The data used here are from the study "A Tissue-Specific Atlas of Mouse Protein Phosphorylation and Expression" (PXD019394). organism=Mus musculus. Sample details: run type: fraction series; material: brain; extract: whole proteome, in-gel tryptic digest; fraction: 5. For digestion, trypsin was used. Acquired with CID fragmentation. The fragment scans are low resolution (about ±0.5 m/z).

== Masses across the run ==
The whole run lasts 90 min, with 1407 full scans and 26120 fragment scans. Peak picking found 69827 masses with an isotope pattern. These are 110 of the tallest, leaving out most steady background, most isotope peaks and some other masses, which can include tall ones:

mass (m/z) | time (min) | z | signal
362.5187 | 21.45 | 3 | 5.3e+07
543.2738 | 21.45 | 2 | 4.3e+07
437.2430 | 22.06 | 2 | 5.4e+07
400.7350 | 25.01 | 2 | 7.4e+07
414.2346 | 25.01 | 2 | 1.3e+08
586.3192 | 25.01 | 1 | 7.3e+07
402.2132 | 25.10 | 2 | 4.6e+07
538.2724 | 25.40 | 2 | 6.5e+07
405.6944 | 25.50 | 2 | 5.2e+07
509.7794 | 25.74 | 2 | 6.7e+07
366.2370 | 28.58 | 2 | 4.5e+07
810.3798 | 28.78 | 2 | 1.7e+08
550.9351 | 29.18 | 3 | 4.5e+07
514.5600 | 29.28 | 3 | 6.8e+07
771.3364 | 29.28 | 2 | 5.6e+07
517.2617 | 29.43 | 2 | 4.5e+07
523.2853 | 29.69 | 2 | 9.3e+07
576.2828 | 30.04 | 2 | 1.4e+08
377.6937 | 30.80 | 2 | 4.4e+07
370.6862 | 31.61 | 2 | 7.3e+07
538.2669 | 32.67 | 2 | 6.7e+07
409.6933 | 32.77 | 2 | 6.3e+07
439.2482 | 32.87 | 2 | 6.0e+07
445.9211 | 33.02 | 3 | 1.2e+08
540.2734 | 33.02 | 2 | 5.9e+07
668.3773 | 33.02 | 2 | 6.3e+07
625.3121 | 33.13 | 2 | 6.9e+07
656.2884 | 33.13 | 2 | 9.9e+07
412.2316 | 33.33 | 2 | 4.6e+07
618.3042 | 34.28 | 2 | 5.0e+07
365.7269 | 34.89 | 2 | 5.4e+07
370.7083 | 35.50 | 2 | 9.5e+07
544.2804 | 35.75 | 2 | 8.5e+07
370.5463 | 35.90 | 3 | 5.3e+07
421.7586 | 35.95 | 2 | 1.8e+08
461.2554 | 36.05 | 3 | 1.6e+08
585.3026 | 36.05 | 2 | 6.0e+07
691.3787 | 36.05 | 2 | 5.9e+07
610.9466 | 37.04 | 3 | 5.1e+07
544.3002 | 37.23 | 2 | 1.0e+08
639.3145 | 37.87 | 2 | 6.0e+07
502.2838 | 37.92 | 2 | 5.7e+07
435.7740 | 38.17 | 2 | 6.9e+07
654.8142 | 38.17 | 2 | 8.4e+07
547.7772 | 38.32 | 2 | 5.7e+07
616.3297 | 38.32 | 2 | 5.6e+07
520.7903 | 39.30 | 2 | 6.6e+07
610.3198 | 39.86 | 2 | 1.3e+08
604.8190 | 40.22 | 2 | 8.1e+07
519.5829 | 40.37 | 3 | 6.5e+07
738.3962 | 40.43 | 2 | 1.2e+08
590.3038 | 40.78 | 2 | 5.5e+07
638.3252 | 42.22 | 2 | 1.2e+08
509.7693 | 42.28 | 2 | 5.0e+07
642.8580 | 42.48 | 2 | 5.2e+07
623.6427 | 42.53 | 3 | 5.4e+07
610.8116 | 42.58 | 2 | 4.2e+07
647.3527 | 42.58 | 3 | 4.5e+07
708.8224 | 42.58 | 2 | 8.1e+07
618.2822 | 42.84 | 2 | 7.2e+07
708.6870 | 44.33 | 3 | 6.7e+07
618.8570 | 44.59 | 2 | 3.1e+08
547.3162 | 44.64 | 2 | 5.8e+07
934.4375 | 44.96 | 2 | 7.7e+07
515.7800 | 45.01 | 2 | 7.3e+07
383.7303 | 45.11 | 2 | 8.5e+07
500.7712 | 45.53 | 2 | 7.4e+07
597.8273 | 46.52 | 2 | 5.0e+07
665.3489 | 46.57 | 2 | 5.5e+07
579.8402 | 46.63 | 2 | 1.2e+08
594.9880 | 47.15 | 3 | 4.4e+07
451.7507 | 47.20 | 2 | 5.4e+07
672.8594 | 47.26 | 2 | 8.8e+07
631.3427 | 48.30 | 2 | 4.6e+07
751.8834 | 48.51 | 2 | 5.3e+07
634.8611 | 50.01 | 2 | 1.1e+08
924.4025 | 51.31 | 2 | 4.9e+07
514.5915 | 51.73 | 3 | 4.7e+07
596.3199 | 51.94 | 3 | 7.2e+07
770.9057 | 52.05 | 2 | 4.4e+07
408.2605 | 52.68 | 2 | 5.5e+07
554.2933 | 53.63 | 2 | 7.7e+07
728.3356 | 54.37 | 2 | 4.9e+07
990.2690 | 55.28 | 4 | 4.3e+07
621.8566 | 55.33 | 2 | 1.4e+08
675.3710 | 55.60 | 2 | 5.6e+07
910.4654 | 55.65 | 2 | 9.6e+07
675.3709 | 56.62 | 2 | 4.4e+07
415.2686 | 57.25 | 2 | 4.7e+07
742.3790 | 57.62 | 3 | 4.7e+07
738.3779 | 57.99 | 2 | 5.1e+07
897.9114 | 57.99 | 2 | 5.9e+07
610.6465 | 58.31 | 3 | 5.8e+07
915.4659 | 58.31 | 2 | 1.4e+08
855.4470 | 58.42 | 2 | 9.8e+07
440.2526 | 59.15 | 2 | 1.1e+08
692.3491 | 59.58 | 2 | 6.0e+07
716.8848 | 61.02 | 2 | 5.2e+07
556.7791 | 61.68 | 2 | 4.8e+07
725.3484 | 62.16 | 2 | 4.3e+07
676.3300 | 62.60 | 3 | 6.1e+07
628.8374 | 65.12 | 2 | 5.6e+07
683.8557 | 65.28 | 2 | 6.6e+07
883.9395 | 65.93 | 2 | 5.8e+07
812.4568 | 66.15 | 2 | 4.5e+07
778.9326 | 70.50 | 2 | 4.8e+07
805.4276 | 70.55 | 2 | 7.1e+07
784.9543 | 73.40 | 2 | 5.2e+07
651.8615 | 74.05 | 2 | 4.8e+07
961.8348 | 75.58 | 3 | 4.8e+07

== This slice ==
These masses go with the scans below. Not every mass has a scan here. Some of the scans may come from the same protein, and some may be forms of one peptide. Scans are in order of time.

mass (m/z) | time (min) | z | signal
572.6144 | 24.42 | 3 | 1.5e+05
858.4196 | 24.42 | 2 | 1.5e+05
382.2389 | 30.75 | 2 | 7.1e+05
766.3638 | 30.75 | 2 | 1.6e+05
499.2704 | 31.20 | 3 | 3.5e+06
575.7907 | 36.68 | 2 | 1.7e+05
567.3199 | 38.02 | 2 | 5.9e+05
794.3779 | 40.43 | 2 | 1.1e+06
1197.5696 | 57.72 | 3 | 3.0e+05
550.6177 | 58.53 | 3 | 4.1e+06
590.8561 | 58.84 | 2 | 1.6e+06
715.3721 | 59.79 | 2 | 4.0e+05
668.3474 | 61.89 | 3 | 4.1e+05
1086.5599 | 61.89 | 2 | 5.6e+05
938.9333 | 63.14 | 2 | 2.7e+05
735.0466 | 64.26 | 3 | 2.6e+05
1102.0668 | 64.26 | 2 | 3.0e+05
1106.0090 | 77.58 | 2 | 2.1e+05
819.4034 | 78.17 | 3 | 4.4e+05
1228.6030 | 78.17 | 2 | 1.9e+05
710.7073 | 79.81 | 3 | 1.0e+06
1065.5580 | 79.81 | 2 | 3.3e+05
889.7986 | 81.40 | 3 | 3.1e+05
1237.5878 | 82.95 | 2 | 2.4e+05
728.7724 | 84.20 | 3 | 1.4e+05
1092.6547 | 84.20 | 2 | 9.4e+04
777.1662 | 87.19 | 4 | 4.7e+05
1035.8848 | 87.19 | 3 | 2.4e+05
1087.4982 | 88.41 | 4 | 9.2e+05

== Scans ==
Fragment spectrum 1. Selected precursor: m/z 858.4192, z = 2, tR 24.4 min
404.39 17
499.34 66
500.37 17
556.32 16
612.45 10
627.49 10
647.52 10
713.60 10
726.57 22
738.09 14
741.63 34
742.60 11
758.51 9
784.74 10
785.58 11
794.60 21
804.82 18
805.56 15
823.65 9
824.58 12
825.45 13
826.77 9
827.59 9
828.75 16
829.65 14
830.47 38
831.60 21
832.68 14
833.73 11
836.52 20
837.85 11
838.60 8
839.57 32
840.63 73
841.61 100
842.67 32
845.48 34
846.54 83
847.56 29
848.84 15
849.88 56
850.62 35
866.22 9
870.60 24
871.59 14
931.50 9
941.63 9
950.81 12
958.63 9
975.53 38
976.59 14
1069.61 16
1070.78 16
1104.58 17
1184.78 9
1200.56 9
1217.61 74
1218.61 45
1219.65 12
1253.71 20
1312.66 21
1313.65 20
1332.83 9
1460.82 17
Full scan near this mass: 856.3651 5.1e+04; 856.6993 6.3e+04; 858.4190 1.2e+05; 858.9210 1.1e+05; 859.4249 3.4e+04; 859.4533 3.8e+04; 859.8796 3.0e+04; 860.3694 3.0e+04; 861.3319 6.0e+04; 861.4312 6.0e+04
Labelled peaks: 404.39 is y3; 499.34 is b4; 500.37 is b4 13C; 612.45 is b5; 647.52 is y5; 713.60 is a6; 741.63 is b6; 742.60 is b6 13C; 758.51 is y6-NH3; 846.54 is y7; 847.56 is y7 13C; 849.88 is precursor-H2O++; 870.60 is b7; 871.59 is b7 13C; 941.63 is b8; 975.53 is y8; 976.59 is y8 13C; 1069.61 is b9; 1104.58 is y9; 1200.56 is y10-NH3; 1217.61 is y10; 1218.61 is y10 13C; 1312.66 is b11; 1313.65 is b11 13C; 1332.83 is y11; 1460.82 is y12
Proposed peptide: VRQDLEEAQNEQTR [high]
Source protein: Kinesin-like protein KIF3C (Kif3c, O35066)

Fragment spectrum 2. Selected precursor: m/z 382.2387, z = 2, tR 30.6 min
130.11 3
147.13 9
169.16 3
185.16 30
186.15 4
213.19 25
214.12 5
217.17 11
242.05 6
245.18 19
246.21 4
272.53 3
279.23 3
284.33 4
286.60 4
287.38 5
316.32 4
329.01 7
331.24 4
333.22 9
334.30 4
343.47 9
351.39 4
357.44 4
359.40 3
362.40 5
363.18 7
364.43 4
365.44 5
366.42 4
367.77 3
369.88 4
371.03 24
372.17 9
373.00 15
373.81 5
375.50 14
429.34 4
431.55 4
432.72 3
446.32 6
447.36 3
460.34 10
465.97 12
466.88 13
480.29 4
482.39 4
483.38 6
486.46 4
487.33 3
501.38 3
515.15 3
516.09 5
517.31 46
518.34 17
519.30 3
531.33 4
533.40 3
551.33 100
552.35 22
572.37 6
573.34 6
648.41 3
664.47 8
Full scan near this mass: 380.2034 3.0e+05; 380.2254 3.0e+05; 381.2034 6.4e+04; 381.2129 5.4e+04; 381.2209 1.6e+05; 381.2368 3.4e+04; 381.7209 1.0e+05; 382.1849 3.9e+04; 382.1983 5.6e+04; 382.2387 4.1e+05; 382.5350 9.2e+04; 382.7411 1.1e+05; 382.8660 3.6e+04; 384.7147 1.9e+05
Labelled peaks: 130.11 is y1-NH3; 147.13 is y1; 284.33 is b3; 333.22 is y3; 480.29 is y4
Proposed peptide: LGIFSVK [medium]
Source protein: Muscular LMNA-interacting protein (Mlip, V9GXW5), if the peptide is right

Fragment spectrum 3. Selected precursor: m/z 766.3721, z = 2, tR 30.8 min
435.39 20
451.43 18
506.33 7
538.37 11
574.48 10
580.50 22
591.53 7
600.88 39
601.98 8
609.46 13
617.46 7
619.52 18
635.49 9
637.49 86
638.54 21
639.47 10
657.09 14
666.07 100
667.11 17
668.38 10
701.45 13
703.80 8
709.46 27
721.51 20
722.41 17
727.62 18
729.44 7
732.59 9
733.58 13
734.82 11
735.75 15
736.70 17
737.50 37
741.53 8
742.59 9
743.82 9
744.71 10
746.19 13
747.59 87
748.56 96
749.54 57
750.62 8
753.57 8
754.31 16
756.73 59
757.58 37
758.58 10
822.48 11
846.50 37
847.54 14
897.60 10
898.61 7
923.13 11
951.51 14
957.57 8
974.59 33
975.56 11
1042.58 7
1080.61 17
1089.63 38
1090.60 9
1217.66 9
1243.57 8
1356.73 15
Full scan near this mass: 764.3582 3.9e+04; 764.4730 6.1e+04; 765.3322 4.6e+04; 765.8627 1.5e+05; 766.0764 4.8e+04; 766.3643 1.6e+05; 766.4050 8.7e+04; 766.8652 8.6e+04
Labelled peaks: 451.43 is y3; 580.50 is y4; 609.46 is y9++; 666.07 is y10++; 668.38 is b6-NH3; 709.46 is y5; 756.73 is precursor-H2O++; 822.48 is b7; 846.50 is y6; 847.54 is y6 13C; 951.51 is b8; 957.57 is y7-NH3; 974.59 is y7; 975.56 is y7 13C; 1080.61 is b9; 1089.63 is y8; 1090.60 is y8 13C; 1217.66 is y9; 1243.57 is b10; 1356.73 is b11
Proposed peptide: AEIQDQHEEYIR via the M+1 peak [high]
Source protein: Kinesin-like protein KIF3C (Kif3c, O35066)

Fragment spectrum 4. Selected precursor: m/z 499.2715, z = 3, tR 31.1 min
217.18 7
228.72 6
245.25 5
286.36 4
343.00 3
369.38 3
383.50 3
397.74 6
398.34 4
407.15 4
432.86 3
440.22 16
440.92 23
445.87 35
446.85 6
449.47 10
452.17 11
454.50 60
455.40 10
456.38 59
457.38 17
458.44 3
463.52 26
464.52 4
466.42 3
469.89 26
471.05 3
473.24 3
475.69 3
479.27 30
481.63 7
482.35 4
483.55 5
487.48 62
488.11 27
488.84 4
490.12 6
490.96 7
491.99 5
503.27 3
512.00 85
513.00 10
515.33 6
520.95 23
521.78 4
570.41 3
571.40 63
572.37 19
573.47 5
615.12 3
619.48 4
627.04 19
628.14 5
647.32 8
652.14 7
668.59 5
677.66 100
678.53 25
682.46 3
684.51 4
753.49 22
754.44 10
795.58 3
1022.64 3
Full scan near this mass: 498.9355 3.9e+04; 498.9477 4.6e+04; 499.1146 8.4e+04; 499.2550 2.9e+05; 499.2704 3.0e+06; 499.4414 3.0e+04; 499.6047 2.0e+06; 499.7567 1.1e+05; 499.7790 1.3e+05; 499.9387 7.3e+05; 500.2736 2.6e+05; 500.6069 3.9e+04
Labelled peaks: nothing assigned
Proposed peptide: not identified

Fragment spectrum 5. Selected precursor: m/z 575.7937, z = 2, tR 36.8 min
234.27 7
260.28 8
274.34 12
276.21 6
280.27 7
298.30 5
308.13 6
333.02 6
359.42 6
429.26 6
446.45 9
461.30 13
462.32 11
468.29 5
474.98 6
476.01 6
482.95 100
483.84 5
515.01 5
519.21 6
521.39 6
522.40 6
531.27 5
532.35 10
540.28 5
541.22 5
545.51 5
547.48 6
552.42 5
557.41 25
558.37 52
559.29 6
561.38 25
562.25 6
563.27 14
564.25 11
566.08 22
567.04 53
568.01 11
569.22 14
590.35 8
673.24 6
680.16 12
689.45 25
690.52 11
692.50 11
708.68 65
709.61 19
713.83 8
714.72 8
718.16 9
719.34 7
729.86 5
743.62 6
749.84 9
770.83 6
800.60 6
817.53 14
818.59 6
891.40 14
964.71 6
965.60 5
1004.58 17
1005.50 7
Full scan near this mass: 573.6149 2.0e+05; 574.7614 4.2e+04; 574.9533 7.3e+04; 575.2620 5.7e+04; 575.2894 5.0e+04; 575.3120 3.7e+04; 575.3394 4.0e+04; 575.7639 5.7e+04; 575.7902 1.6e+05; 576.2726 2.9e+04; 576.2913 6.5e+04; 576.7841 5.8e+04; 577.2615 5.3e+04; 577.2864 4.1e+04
Labelled peaks: 260.28 is y2; 359.42 is y3; 429.26 is y4-NH3; 446.45 is y4; 462.32 is b4; 482.95 is y8++; 547.48 is y9++; 561.38 is y5; 562.25 is y5 13C; 567.04 is precursor-H2O++; 590.35 is b5; 689.45 is y6; 690.52 is y6 13C; 817.53 is y7; 818.59 is y7 13C; 891.40 is b8; 964.71 is y8; 1004.58 is b9; 1005.50 is b9 13C
Proposed peptide: GEFQQDSVLK [high]
Source protein: Kin of IRRE-like protein 3 (Kirrel3, Q8BR86)

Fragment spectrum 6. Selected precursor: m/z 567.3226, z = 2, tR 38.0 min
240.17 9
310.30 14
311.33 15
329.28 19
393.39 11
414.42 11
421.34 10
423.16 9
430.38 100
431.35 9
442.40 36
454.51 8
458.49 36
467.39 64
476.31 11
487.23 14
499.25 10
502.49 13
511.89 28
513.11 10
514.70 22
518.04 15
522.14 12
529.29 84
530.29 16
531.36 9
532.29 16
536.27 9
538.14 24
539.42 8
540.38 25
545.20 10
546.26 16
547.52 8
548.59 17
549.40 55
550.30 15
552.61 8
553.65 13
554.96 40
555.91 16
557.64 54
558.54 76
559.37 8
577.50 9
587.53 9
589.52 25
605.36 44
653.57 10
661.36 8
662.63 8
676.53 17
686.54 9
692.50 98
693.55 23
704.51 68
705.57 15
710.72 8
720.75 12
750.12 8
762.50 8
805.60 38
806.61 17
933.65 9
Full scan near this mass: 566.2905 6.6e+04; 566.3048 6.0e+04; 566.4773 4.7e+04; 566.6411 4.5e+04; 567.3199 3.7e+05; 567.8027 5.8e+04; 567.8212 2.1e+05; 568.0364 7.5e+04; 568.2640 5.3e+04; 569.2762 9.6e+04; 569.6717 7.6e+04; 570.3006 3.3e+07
Labelled peaks: 311.33 is b3-H2O; 329.28 is b3; 414.42 is a4; 430.38 is y4; 431.35 is y4 13C; 442.40 is b4; 467.39 is y8++; 518.04 is y9++; 529.29 is y5; 530.29 is y5 13C; 558.54 is precursor-H2O++; 605.36 is b5; 676.53 is a6; 686.54 is b6-H2O; 692.50 is y6; 693.55 is y6 13C; 704.51 is b6; 705.57 is b6 13C; 805.60 is y7; 806.61 is y7 13C; 933.65 is y8
Proposed peptide: VTQLYVPASR [fairly high]
Source protein: Ubiquitin-protein ligase E3C (Ube3c, Q80U95)

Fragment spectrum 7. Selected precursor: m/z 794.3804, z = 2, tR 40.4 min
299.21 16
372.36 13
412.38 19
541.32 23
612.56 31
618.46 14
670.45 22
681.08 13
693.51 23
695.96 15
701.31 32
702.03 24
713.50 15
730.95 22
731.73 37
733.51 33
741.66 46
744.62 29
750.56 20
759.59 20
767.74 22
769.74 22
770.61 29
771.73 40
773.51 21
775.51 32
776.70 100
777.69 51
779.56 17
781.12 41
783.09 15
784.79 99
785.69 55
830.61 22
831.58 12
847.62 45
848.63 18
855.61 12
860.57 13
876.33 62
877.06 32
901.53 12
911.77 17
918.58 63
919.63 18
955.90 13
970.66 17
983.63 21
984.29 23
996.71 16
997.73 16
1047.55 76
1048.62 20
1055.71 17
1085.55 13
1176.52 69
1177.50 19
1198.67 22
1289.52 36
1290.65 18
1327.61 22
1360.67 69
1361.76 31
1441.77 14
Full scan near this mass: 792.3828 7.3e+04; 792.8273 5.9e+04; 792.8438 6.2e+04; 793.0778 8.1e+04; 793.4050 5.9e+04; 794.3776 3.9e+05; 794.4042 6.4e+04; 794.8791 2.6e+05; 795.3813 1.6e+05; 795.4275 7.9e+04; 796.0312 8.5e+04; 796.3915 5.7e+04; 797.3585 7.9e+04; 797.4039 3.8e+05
Labelled peaks: nothing assigned
Proposed peptide: no reliable match

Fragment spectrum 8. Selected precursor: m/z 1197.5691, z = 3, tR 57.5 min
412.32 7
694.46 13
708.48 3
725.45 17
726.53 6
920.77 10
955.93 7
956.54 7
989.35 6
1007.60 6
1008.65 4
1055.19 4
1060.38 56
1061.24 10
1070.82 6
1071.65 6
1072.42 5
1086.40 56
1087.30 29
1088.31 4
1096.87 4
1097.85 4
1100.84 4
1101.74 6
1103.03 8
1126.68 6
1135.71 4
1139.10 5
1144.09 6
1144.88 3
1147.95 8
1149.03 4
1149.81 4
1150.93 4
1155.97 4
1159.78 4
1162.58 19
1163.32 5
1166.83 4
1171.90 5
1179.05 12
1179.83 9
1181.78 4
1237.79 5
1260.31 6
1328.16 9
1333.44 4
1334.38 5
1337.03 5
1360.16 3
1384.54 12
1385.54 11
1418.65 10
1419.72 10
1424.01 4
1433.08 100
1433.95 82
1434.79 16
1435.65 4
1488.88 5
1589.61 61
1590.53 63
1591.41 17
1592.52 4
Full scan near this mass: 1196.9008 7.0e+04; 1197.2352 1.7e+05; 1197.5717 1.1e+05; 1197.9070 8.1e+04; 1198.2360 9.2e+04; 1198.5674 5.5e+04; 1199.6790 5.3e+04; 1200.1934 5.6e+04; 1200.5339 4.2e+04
Labelled peaks: 412.32 is b4; 708.48 is b7-NH3; 725.45 is b7; 726.53 is b7 13C; 920.77 is y21++; 956.54 is y11-NH3; 989.35 is y22++; 1070.82 is y12; 1086.40 is y24++; 1103.03 is y34+++; 1181.78 is y14-NH3; 1260.31 is b25++; 1384.54 is y29++; 1418.65 is b13; 1419.72 is b13 13C; 1433.08 is y30++; 1589.61 is y33++
Proposed peptide: DPAQPSEPPPWTDPPHPGAEEASGAPEVAAATAAAAK via the M+2 peak [low]
Source protein: SH2B adapter protein 1 (Sh2b1, Q91ZM2), if the peptide is right

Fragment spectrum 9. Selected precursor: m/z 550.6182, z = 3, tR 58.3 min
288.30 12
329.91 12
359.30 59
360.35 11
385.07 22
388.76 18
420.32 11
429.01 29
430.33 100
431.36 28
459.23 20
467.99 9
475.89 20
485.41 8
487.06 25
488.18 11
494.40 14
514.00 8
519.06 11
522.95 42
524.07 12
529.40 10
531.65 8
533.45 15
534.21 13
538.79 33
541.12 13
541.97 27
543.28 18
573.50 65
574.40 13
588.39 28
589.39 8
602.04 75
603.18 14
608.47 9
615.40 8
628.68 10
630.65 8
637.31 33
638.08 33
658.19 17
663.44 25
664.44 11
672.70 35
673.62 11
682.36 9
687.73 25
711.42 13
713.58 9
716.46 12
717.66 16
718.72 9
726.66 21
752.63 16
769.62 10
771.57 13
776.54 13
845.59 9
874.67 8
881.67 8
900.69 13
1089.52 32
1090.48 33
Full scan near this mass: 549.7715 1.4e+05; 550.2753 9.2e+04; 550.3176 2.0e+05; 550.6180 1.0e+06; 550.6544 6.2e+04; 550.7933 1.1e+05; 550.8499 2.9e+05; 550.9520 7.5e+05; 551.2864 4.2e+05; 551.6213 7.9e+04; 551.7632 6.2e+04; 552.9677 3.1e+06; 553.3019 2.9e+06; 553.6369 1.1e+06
Labelled peaks: 420.32 is y3; 467.99 is y8++; 494.40 is b10++; 663.44 is y5 or b13-H2O++; 672.70 is b13++; 716.46 is b7; 726.66 is y13++; 752.63 is b14++; 776.54 is y6
Proposed peptide: VVSSTELSALENIC(+57.02)K [fairly high]; EFDLTKEEDLAALR [very low]
The evidence is split between these peptides.
Source protein: Threonine--tRNA ligase 2, cytoplasmic (Tars3, Q8BLY2)

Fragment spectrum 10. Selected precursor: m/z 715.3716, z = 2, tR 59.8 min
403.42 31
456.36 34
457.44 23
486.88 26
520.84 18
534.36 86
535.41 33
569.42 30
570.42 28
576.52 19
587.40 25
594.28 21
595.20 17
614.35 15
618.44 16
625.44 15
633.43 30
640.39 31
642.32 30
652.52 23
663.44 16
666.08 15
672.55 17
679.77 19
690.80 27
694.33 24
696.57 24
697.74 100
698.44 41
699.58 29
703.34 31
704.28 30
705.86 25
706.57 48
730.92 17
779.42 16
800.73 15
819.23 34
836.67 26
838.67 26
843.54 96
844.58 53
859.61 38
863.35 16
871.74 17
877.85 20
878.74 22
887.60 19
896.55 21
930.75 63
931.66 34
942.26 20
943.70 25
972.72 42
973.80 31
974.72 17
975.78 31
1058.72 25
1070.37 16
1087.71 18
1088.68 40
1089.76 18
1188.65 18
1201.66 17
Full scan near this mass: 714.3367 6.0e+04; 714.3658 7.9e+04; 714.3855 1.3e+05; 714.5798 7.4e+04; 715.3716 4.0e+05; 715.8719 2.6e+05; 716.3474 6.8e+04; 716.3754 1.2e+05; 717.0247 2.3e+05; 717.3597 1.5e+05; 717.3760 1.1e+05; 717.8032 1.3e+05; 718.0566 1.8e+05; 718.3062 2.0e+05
Labelled peaks: 403.42 is y3; 534.36 is y4; 535.41 is y4 13C; 569.42 is b5-H2O; 587.40 is b5; 633.43 is y5; 706.57 is precursor-H2O++; 779.42 is b7-H2O; 843.54 is y7; 844.58 is y7 13C; 896.55 is b8; 930.75 is y8; 931.66 is y8 13C; 1058.72 is y9
Proposed peptide: EIEQSPLVMLDR [high]
Source protein: Diacylglycerol kinase gamma (Dgkg, Q91WG7)

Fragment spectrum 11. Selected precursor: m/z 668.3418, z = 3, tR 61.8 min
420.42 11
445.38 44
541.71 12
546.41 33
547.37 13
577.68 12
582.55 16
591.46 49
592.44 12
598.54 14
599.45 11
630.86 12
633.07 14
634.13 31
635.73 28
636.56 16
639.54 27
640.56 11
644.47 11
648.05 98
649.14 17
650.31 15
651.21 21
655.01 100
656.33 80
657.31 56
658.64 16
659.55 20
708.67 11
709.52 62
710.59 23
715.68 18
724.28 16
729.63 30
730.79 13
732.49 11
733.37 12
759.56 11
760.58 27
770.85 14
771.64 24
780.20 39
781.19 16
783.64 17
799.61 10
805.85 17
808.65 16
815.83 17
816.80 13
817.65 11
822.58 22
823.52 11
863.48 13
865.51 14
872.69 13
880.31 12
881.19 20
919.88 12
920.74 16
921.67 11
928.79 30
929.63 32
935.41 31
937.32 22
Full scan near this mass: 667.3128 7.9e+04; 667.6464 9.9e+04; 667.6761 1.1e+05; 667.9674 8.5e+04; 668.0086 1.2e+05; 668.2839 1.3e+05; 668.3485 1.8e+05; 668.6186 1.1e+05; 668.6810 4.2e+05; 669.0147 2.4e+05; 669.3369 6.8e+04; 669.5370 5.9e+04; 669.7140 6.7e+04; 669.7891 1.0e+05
Labelled peaks: 445.38 is y4; 546.41 is y5; 547.37 is y5 13C; 591.46 is b11++; 648.05 is b12++; 709.52 is y6; 710.59 is y6 13C; 729.63 is b13++; 780.20 is b14++; 808.65 is b15++; 822.58 is y7; 823.52 is y7 13C
Proposed peptide: GLHTLNAVDMELYTGLQK [fairly high]
Source protein: NT-3 growth factor receptor (Ntrk3, Q6VNS1)

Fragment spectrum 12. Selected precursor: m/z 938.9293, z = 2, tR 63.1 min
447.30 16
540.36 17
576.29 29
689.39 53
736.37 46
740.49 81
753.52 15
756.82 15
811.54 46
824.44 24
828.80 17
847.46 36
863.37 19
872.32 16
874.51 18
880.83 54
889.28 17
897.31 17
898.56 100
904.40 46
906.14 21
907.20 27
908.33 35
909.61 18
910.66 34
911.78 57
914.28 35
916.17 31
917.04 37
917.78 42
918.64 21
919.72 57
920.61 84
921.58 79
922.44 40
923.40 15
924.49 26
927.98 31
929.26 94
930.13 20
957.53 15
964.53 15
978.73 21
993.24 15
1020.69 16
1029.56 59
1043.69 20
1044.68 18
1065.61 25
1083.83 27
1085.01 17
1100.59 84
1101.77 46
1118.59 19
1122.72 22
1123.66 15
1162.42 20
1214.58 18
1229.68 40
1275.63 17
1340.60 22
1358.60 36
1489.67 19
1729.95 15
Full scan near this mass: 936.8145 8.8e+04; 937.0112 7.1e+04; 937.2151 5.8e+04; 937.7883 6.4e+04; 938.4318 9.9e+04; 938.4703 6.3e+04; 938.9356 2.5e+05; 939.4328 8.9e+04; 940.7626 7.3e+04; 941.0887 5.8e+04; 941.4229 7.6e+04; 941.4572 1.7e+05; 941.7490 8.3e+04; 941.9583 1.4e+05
Labelled peaks: 540.36 is y4; 740.49 is y6; 811.54 is y7; 824.44 is y15++; 847.46 is b8; 898.56 is y8; 929.26 is precursor-H2O++; 1029.56 is y9; 1065.61 is b10; 1100.59 is y10; 1101.77 is y10 13C; 1118.59 is b11-H2O; 1229.68 is y11; 1358.60 is y12; 1489.67 is y13; 1729.95 is b16
Proposed peptide: DISAMEEAMSASLQQHK via the M+1 peak [high]
Source protein: Exocyst complex component 4 (Exoc4, O35382)

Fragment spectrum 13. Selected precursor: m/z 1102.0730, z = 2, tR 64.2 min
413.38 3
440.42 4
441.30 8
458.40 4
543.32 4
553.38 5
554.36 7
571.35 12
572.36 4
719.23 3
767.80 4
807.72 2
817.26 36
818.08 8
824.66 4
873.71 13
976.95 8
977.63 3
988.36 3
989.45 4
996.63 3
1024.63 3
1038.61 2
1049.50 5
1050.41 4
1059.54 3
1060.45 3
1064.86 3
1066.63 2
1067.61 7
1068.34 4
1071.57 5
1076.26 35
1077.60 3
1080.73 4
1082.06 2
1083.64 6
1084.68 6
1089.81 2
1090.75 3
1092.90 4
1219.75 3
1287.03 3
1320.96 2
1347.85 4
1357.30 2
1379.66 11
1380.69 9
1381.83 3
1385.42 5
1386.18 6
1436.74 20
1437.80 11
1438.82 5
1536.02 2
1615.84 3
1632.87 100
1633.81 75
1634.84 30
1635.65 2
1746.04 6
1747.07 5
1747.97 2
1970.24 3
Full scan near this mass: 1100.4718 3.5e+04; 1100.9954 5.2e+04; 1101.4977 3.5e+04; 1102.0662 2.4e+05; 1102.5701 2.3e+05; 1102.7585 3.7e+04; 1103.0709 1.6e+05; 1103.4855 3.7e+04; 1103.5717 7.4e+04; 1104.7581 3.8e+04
Labelled peaks: 440.42 is b4-H2O; 441.30 is b4-NH3; 458.40 is b4; 543.32 is a5; 553.38 is b5-H2O; 554.36 is b5-NH3; 571.35 is b5; 572.36 is b5 13C; 817.26 is y15++; 824.66 is b8; 873.71 is y16++; 1379.66 is y12; 1380.69 is y12 13C; 1436.74 is y13; 1437.80 is y13 13C; 1615.84 is y15-NH3; 1632.87 is y15; 1633.81 is y15 13C; 1746.04 is y16; 1747.07 is y16 13C
Proposed peptide: QVMVIPVGPAC(+57.02)ENYALQVSK [fairly high]
Source protein: Threonine--tRNA ligase 2, cytoplasmic (Tars3, Q8BLY2)

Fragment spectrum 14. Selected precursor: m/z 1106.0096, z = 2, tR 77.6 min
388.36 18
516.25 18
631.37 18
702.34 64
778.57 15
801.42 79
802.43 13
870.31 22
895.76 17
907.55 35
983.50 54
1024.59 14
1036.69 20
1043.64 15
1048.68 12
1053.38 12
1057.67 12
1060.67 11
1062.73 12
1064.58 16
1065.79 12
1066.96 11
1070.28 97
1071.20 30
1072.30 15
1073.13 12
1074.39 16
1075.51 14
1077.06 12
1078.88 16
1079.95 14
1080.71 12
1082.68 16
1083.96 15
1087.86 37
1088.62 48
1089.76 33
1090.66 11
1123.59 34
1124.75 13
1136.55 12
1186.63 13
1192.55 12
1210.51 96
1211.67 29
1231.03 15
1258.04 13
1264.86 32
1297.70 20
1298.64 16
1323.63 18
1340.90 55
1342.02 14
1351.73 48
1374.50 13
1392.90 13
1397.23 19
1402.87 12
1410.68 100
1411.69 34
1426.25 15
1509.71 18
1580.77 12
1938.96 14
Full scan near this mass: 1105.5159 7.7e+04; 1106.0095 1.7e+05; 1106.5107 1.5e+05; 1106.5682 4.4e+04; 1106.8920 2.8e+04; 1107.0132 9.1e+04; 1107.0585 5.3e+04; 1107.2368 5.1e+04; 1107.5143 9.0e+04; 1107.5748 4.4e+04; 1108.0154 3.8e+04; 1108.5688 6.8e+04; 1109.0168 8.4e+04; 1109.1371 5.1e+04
Labelled peaks: 388.36 is y3; 516.25 is b4 or y4; 631.37 is y5; 702.34 is b5; 778.57 is y6; 801.42 is b6; 802.43 is b6 13C; 870.31 is b7-H2O; 907.55 is y7; 983.50 is b8-H2O; 1036.69 is y8; 1088.62 is b9; 1089.76 is b9 13C; 1123.59 is y9; 1124.75 is y9 13C; 1192.55 is y10-H2O; 1210.51 is y10; 1211.67 is y10 13C; 1323.63 is y11; 1410.68 is y12; 1411.69 is y12 13C; 1509.71 is y13; 1580.77 is b13
Proposed peptide: (+42.01)-SEEQWVSLSSEEFDQLQK [high]
Source protein: Diacylglycerol kinase gamma (Dgkg, Q91WG7)

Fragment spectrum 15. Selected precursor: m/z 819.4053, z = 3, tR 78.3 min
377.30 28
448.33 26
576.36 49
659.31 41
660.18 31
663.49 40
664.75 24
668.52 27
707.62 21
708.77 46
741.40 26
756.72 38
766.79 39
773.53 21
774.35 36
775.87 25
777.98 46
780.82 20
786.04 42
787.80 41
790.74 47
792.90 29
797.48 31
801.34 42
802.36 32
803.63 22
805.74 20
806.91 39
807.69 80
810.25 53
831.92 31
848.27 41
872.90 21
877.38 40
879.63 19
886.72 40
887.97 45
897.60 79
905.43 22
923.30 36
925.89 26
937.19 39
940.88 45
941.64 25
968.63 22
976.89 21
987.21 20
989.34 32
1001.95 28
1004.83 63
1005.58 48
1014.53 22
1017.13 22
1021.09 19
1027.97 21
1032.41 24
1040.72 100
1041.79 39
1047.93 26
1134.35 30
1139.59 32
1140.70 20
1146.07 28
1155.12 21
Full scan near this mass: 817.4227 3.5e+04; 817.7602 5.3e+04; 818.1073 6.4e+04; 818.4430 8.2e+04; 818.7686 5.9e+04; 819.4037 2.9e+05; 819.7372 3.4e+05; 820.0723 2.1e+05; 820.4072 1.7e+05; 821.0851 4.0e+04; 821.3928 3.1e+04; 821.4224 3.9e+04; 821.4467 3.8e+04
Labelled peaks: 377.30 is y3; 448.33 is y4; 576.36 is y6; 659.31 is b13++; 663.49 is y7; 773.53 is b8; 786.04 is y15++; 790.74 is b15++; 848.27 is b16++; 877.38 is y9; 886.72 is b9; 897.60 is b17++; 1040.72 is y10 or b21++; 1139.59 is y11; 1140.70 is y11 13C
Proposed peptide: VASTEN(+0.98)GIIFGNIVYDVSGAASDR [fairly high]
Source protein: Coatomer subunit beta (Copb1, Q9JIF7)

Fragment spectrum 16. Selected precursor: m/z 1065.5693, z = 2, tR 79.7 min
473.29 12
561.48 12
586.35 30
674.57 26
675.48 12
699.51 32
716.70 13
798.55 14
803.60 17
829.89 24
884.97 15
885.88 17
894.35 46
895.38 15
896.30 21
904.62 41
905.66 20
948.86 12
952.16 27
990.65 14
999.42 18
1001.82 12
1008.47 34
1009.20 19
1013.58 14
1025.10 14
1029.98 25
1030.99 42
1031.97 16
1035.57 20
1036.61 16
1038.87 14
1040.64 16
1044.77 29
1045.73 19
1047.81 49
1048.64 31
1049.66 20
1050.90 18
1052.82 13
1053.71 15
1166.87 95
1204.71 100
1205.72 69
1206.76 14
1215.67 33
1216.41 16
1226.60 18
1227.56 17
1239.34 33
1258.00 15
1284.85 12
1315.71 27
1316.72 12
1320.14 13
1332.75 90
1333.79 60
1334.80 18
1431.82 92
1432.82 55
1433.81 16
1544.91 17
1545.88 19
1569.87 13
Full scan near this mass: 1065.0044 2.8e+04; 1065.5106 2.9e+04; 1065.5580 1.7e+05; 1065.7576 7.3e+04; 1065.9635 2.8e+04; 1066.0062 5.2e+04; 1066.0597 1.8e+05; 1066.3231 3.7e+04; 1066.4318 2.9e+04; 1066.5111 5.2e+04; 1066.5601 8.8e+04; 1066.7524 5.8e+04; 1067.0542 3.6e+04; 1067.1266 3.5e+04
Labelled peaks: 473.29 is b4; 561.48 is y5; 586.35 is b5; 674.57 is y6; 675.48 is y6 13C; 699.51 is b6; 716.70 is y12++; 798.55 is b7; 803.60 is y7; 894.35 is y15++; 904.62 is y8; 905.66 is y8 13C; 1008.47 is y17++; 1035.57 is a9; 1204.71 is y10; 1205.72 is y10 13C; 1226.60 is b10; 1227.56 is b10 13C; 1315.71 is y11-NH3; 1316.72 is y11-NH3 13C; 1332.75 is y11; 1333.79 is y11 13C; 1431.82 is y12; 1432.82 is y12 13C; 1544.91 is y13; 1545.88 is y13 13C; 1569.87 is b13
Proposed peptide: DLDELIVQHYTELTTAIR [fairly high]
Source protein: Exocyst complex component 4 (Exoc4, O35382)

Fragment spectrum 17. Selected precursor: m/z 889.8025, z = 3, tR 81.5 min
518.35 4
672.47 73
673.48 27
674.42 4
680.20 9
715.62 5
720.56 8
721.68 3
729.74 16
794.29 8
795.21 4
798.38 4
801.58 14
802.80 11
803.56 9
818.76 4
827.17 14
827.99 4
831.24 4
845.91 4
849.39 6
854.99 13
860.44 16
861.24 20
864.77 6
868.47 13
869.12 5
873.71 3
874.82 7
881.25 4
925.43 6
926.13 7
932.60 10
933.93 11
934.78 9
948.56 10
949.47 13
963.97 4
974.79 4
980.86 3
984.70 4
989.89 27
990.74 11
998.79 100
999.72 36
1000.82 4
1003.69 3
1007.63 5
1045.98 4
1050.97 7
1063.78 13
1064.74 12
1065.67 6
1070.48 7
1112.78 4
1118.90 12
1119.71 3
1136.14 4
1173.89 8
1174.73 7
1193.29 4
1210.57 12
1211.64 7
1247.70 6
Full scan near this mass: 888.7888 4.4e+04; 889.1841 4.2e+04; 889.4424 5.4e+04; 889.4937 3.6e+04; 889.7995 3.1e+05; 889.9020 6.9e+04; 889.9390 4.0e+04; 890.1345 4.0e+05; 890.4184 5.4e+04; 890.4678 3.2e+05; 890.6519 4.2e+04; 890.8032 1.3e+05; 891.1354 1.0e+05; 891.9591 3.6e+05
Labelled peaks: 518.35 is y4; 672.47 is y6; 673.48 is y6 13C; 680.20 is b13++; 720.56 is b14-H2O++; 729.74 is b14++; 801.58 is y7; 860.44 is b16++; 868.47 is y15++; 932.60 is b9; 933.93 is b17++; 948.56 is y8; 998.79 is b18++; 1210.57 is y10; 1211.64 is y10 13C
Proposed peptide: TPSPLLHSVPSEIVFDFEPGPVFR [fairly high]
Source protein: Isoform 1 of Serine/threonine-protein kinase B-raf (Braf, P28028-1)

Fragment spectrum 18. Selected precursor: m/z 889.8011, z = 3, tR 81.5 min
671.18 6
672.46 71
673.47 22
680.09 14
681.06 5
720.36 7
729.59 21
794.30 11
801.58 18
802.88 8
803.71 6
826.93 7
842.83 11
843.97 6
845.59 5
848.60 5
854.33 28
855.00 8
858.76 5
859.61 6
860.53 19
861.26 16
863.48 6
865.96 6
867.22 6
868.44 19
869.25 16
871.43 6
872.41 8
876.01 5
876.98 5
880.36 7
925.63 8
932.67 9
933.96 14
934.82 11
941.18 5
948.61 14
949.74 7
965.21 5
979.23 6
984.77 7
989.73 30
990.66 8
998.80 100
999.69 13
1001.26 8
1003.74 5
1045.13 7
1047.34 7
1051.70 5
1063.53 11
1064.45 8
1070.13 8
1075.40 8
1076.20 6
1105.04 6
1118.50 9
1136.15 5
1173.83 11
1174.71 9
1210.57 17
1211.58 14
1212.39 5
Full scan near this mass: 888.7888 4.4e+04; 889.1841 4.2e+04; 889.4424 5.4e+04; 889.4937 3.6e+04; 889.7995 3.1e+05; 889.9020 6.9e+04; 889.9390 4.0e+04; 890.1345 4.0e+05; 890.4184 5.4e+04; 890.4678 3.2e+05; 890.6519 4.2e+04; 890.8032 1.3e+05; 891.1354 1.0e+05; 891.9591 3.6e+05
The same precursor as scan 17 and at about the same time. Shared peaks include that scan's b16++, b17++, b18++, y6, y7, y8, y10 and y15++.
Labelled peaks: 672.46 is y6; 673.47 is y6 13C; 680.09 is b13++; 729.59 is b14++; 801.58 is y7; 860.53 is b16++; 868.44 is y15++; 932.67 is b9; 933.96 is b17++; 948.61 is y8; 949.74 is y8 13C; 989.73 is b18-H2O++; 998.80 is b18++; 1063.53 is y9; 1064.45 is y9 13C; 1173.83 is b22++; 1210.57 is y10; 1211.58 is y10 13C
Proposed peptide: TPSPLLHSVPSEIVFDFEPGPVFR [fairly high]
Source protein: Isoform 1 of Serine/threonine-protein kinase B-raf (Braf, P28028-1)

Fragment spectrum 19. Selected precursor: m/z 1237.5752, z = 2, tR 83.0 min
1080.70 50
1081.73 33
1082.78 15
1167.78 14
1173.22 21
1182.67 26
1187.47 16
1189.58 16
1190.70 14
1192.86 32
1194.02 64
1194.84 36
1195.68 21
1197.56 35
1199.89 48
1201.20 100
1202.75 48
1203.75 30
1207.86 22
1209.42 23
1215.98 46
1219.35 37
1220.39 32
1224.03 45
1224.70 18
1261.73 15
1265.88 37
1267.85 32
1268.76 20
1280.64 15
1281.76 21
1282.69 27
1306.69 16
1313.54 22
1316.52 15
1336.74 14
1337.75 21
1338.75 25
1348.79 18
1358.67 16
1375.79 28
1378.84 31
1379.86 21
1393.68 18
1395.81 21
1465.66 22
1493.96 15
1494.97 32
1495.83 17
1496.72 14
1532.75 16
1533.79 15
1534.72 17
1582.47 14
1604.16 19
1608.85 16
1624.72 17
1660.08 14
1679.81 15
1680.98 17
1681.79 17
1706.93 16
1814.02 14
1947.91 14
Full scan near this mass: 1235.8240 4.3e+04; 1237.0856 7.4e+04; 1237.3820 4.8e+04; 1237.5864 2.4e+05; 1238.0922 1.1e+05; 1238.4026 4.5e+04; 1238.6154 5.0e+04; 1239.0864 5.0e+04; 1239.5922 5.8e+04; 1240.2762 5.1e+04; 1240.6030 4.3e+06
Labelled peaks: 1080.70 is y9; 1081.73 is y9 13C; 1280.64 is y11; 1306.69 is b10; 1393.68 is b11; 1395.81 is y12; 1532.75 is y13; 1533.79 is y13 13C; 1679.81 is y14; 1680.98 is y14 13C
Proposed peptide: EQELFFFHDLSPGSC(+57.02)FFLPR via the M+1 peak [medium]
Source protein: Threonine--tRNA ligase 2, cytoplasmic (Tars3, Q8BLY2), if the peptide is right

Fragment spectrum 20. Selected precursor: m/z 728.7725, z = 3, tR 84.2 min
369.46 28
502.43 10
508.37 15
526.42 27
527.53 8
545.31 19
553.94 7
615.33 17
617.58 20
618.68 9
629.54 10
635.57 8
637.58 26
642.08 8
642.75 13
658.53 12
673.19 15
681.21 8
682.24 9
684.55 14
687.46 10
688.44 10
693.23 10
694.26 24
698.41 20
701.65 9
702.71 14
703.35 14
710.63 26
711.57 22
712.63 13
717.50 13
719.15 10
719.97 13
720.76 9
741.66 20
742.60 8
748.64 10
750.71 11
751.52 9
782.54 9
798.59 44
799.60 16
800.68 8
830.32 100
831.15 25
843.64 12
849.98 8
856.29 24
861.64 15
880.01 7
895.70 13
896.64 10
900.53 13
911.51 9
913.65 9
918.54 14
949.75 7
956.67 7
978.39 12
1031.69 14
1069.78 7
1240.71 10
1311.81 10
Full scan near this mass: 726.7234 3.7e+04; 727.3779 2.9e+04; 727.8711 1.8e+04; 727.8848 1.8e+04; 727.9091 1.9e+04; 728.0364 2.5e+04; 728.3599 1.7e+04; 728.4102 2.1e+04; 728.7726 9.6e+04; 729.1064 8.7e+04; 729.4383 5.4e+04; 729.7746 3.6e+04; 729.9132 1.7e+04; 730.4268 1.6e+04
Labelled peaks: 508.37 is b5-H2O; 526.42 is b5; 527.53 is b5 13C; 637.58 is b12++; 684.55 is y6; 694.26 is b13++; 741.66 is y7; 742.60 is y7 13C; 798.59 is y8; 830.32 is y16++; 911.51 is y9
Proposed peptide: LTVLVPPDDPIILGGPVISLR [fairly high]
Source protein: Kin of IRRE-like protein 3 (Kirrel3, Q8BR86)

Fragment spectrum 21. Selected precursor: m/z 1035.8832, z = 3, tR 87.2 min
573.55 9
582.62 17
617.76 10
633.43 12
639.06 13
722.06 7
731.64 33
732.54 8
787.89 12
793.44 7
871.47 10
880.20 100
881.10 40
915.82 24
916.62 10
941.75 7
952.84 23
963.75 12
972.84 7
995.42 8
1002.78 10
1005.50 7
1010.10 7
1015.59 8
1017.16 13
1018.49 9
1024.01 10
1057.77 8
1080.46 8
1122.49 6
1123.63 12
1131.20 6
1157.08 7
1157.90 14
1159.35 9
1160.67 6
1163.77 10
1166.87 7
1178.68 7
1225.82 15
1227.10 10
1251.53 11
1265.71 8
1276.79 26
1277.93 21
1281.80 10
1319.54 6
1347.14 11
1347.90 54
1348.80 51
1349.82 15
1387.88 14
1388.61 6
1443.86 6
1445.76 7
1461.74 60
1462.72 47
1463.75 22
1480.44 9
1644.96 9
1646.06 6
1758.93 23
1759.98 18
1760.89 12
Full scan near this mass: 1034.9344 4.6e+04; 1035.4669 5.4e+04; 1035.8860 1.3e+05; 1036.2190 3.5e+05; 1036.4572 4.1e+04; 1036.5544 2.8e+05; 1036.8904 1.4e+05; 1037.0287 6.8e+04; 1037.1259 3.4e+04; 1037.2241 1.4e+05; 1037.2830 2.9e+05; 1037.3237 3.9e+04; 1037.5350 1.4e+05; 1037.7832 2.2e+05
Labelled peaks: 582.62 is b11++; 633.43 is y4; 639.06 is b12++; 731.64 is y11++; 787.89 is y12++; 793.44 is b7; 880.20 is y14++; 915.82 is y15++; 963.75 is b9 or y16-NH3++; 1123.63 is y8; 1157.08 is y20++; 1163.77 is b11; 1178.68 is b22-H2O++; 1225.82 is y21++; 1251.53 is y9; 1276.79 is b12; 1277.93 is b12 13C; 1347.90 is b13; 1348.80 is b13 13C; 1443.86 is y11-H2O; 1461.74 is y11; 1462.72 is y11 13C; 1480.44 is b26++; 1644.96 is b16; 1646.06 is b16 13C; 1758.93 is y14; 1759.98 is y14 13C
Proposed peptide: LTSILQHAVEALAPSLPLQEDFVYHWK [high]
Source protein: FHF complex subunit HOOK interacting protein 2A (Fhip2a, Q8CDM8)

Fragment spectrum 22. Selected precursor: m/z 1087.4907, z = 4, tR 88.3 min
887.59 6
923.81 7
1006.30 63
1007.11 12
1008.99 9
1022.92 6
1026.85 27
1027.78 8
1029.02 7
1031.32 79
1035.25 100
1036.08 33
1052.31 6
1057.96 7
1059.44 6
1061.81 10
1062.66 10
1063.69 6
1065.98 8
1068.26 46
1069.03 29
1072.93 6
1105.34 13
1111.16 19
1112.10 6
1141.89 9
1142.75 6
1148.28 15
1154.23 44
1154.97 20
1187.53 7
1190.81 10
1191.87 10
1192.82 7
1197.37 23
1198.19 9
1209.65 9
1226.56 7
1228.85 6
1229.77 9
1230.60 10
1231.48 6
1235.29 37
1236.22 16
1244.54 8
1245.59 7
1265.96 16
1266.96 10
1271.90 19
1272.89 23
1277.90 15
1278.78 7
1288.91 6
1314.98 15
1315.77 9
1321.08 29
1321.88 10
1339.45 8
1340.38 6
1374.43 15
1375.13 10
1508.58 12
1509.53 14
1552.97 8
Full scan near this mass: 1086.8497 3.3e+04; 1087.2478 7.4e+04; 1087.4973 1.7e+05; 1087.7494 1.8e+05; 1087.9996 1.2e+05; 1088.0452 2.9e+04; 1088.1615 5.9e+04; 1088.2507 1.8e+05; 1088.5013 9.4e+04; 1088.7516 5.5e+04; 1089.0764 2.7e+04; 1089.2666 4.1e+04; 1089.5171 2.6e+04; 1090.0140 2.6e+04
Labelled peaks: 1006.30 is y25+++; 1008.99 is y17++; 1035.25 is y26+++; 1068.26 is y27+++; 1141.89 is y19++; 1154.23 is y29+++; 1197.37 is y30+++; 1226.56 is b10-H2O; 1235.29 is y31+++; 1244.54 is b10; 1245.59 is b10 13C; 1265.96 is y21++; 1321.08 is y33+++; 1339.45 is y22++; 1374.43 is y34+++; 1508.58 is y25++
Proposed peptide: LLC(+57.02)EQNEEEVSPQLFTFHEAVSQ(+0.98)MVEMEEQVVEDHR [low]; LLC(+57.02)EQNEEEVSPQLFTFHEAVSQMVEMEEQ(+0.98)VVEDHR [very low]
Too few site-determining ions to place the modification firmly.
Source protein: Kinesin-like protein KIF2A (Kif2a, P28740), if the peptide is right

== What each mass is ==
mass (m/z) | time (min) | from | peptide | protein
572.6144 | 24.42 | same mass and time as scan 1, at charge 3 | VRQDLEEAQNEQTR | Kif3c
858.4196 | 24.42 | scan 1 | VRQDLEEAQNEQTR | Kif3c
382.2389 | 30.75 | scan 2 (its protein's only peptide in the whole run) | LGIFSVK (uncertain) | Mlip, if the peptide is right (rests on one peptide)
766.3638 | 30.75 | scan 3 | AEIQDQHEEYIR via the M+1 peak | Kif3c
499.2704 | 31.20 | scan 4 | unknown | -
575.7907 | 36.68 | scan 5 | GEFQQDSVLK | Kirrel3
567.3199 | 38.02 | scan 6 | VTQLYVPASR | Ube3c
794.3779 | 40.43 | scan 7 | unknown | -
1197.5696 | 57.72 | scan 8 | DPAQPSEPPPWTDPPHPGAEEASGAPEVAAATAAAAK via the M+2 peak (uncertain) | Sh2b1, if the peptide is right
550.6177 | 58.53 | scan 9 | VVSSTELSALENIC(+57.02)K | Tars3
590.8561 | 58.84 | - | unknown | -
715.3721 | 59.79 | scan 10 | EIEQSPLVMLDR | Dgkg
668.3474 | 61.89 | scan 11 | GLHTLNAVDMELYTGLQK | Ntrk3
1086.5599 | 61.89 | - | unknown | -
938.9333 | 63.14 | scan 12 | DISAMEEAMSASLQQHK via the M+1 peak | Exoc4
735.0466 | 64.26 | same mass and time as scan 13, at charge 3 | QVMVIPVGPAC(+57.02)ENYALQVSK | Tars3
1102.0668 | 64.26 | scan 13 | QVMVIPVGPAC(+57.02)ENYALQVSK | Tars3
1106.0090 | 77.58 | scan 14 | (+42.01)-SEEQWVSLSSEEFDQLQK | Dgkg
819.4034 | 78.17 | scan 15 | VASTEN(+0.98)GIIFGNIVYDVSGAASDR | Copb1
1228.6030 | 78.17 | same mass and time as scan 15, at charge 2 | VASTEN(+0.98)GIIFGNIVYDVSGAASDR | Copb1
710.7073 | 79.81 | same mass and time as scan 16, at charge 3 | DLDELIVQHYTELTTAIR | Exoc4
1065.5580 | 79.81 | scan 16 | DLDELIVQHYTELTTAIR | Exoc4
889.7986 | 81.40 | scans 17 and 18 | TPSPLLHSVPSEIVFDFEPGPVFR | Braf
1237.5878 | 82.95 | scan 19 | EQELFFFHDLSPGSC(+57.02)FFLPR via the M+1 peak (uncertain) | Tars3, if the peptide is right
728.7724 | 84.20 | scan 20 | LTVLVPPDDPIILGGPVISLR | Kirrel3
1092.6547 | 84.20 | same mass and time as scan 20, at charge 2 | LTVLVPPDDPIILGGPVISLR | Kirrel3
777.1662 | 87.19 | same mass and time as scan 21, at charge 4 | LTSILQHAVEALAPSLPLQEDFVYHWK | Fhip2a
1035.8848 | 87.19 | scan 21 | LTSILQHAVEALAPSLPLQEDFVYHWK | Fhip2a
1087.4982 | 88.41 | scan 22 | LLC(+57.02)EQNEEEVSPQLFTFHEAVSQ(+0.98)MVEMEEQVVEDHR (only a guess) | Kif2a, if the peptide is right

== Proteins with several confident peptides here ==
- Scans 1 and 3: 2 peptides of Kinesin-like protein KIF3C (Kif3c, O35066). These scans cover residues 602-627 of its 796 residues.
- Scans 5 and 20: 2 peptides of Kin of IRRE-like protein 3 (Kirrel3, Q8BR86). These scans cover residues 141-161 and 606-615 of its 778 residues.
- Scans 9 and 13: 2 peptides of Threonine--tRNA ligase 2, cytoplasmic (Tars3, Q8BLY2). These scans cover residues 260-274 and 687-706 of its 790 residues. Scan 19 may belong here too.
- Scans 10 and 14: 2 peptides of Diacylglycerol kinase gamma (Dgkg, Q91WG7). These scans cover residues 2-19 and 543-554 of its 788 residues.
- Scans 12 and 16: 2 peptides of Exocyst complex component 4 (Exoc4, O35382). These scans cover residues 57-74 and 821-837 of its 975 residues.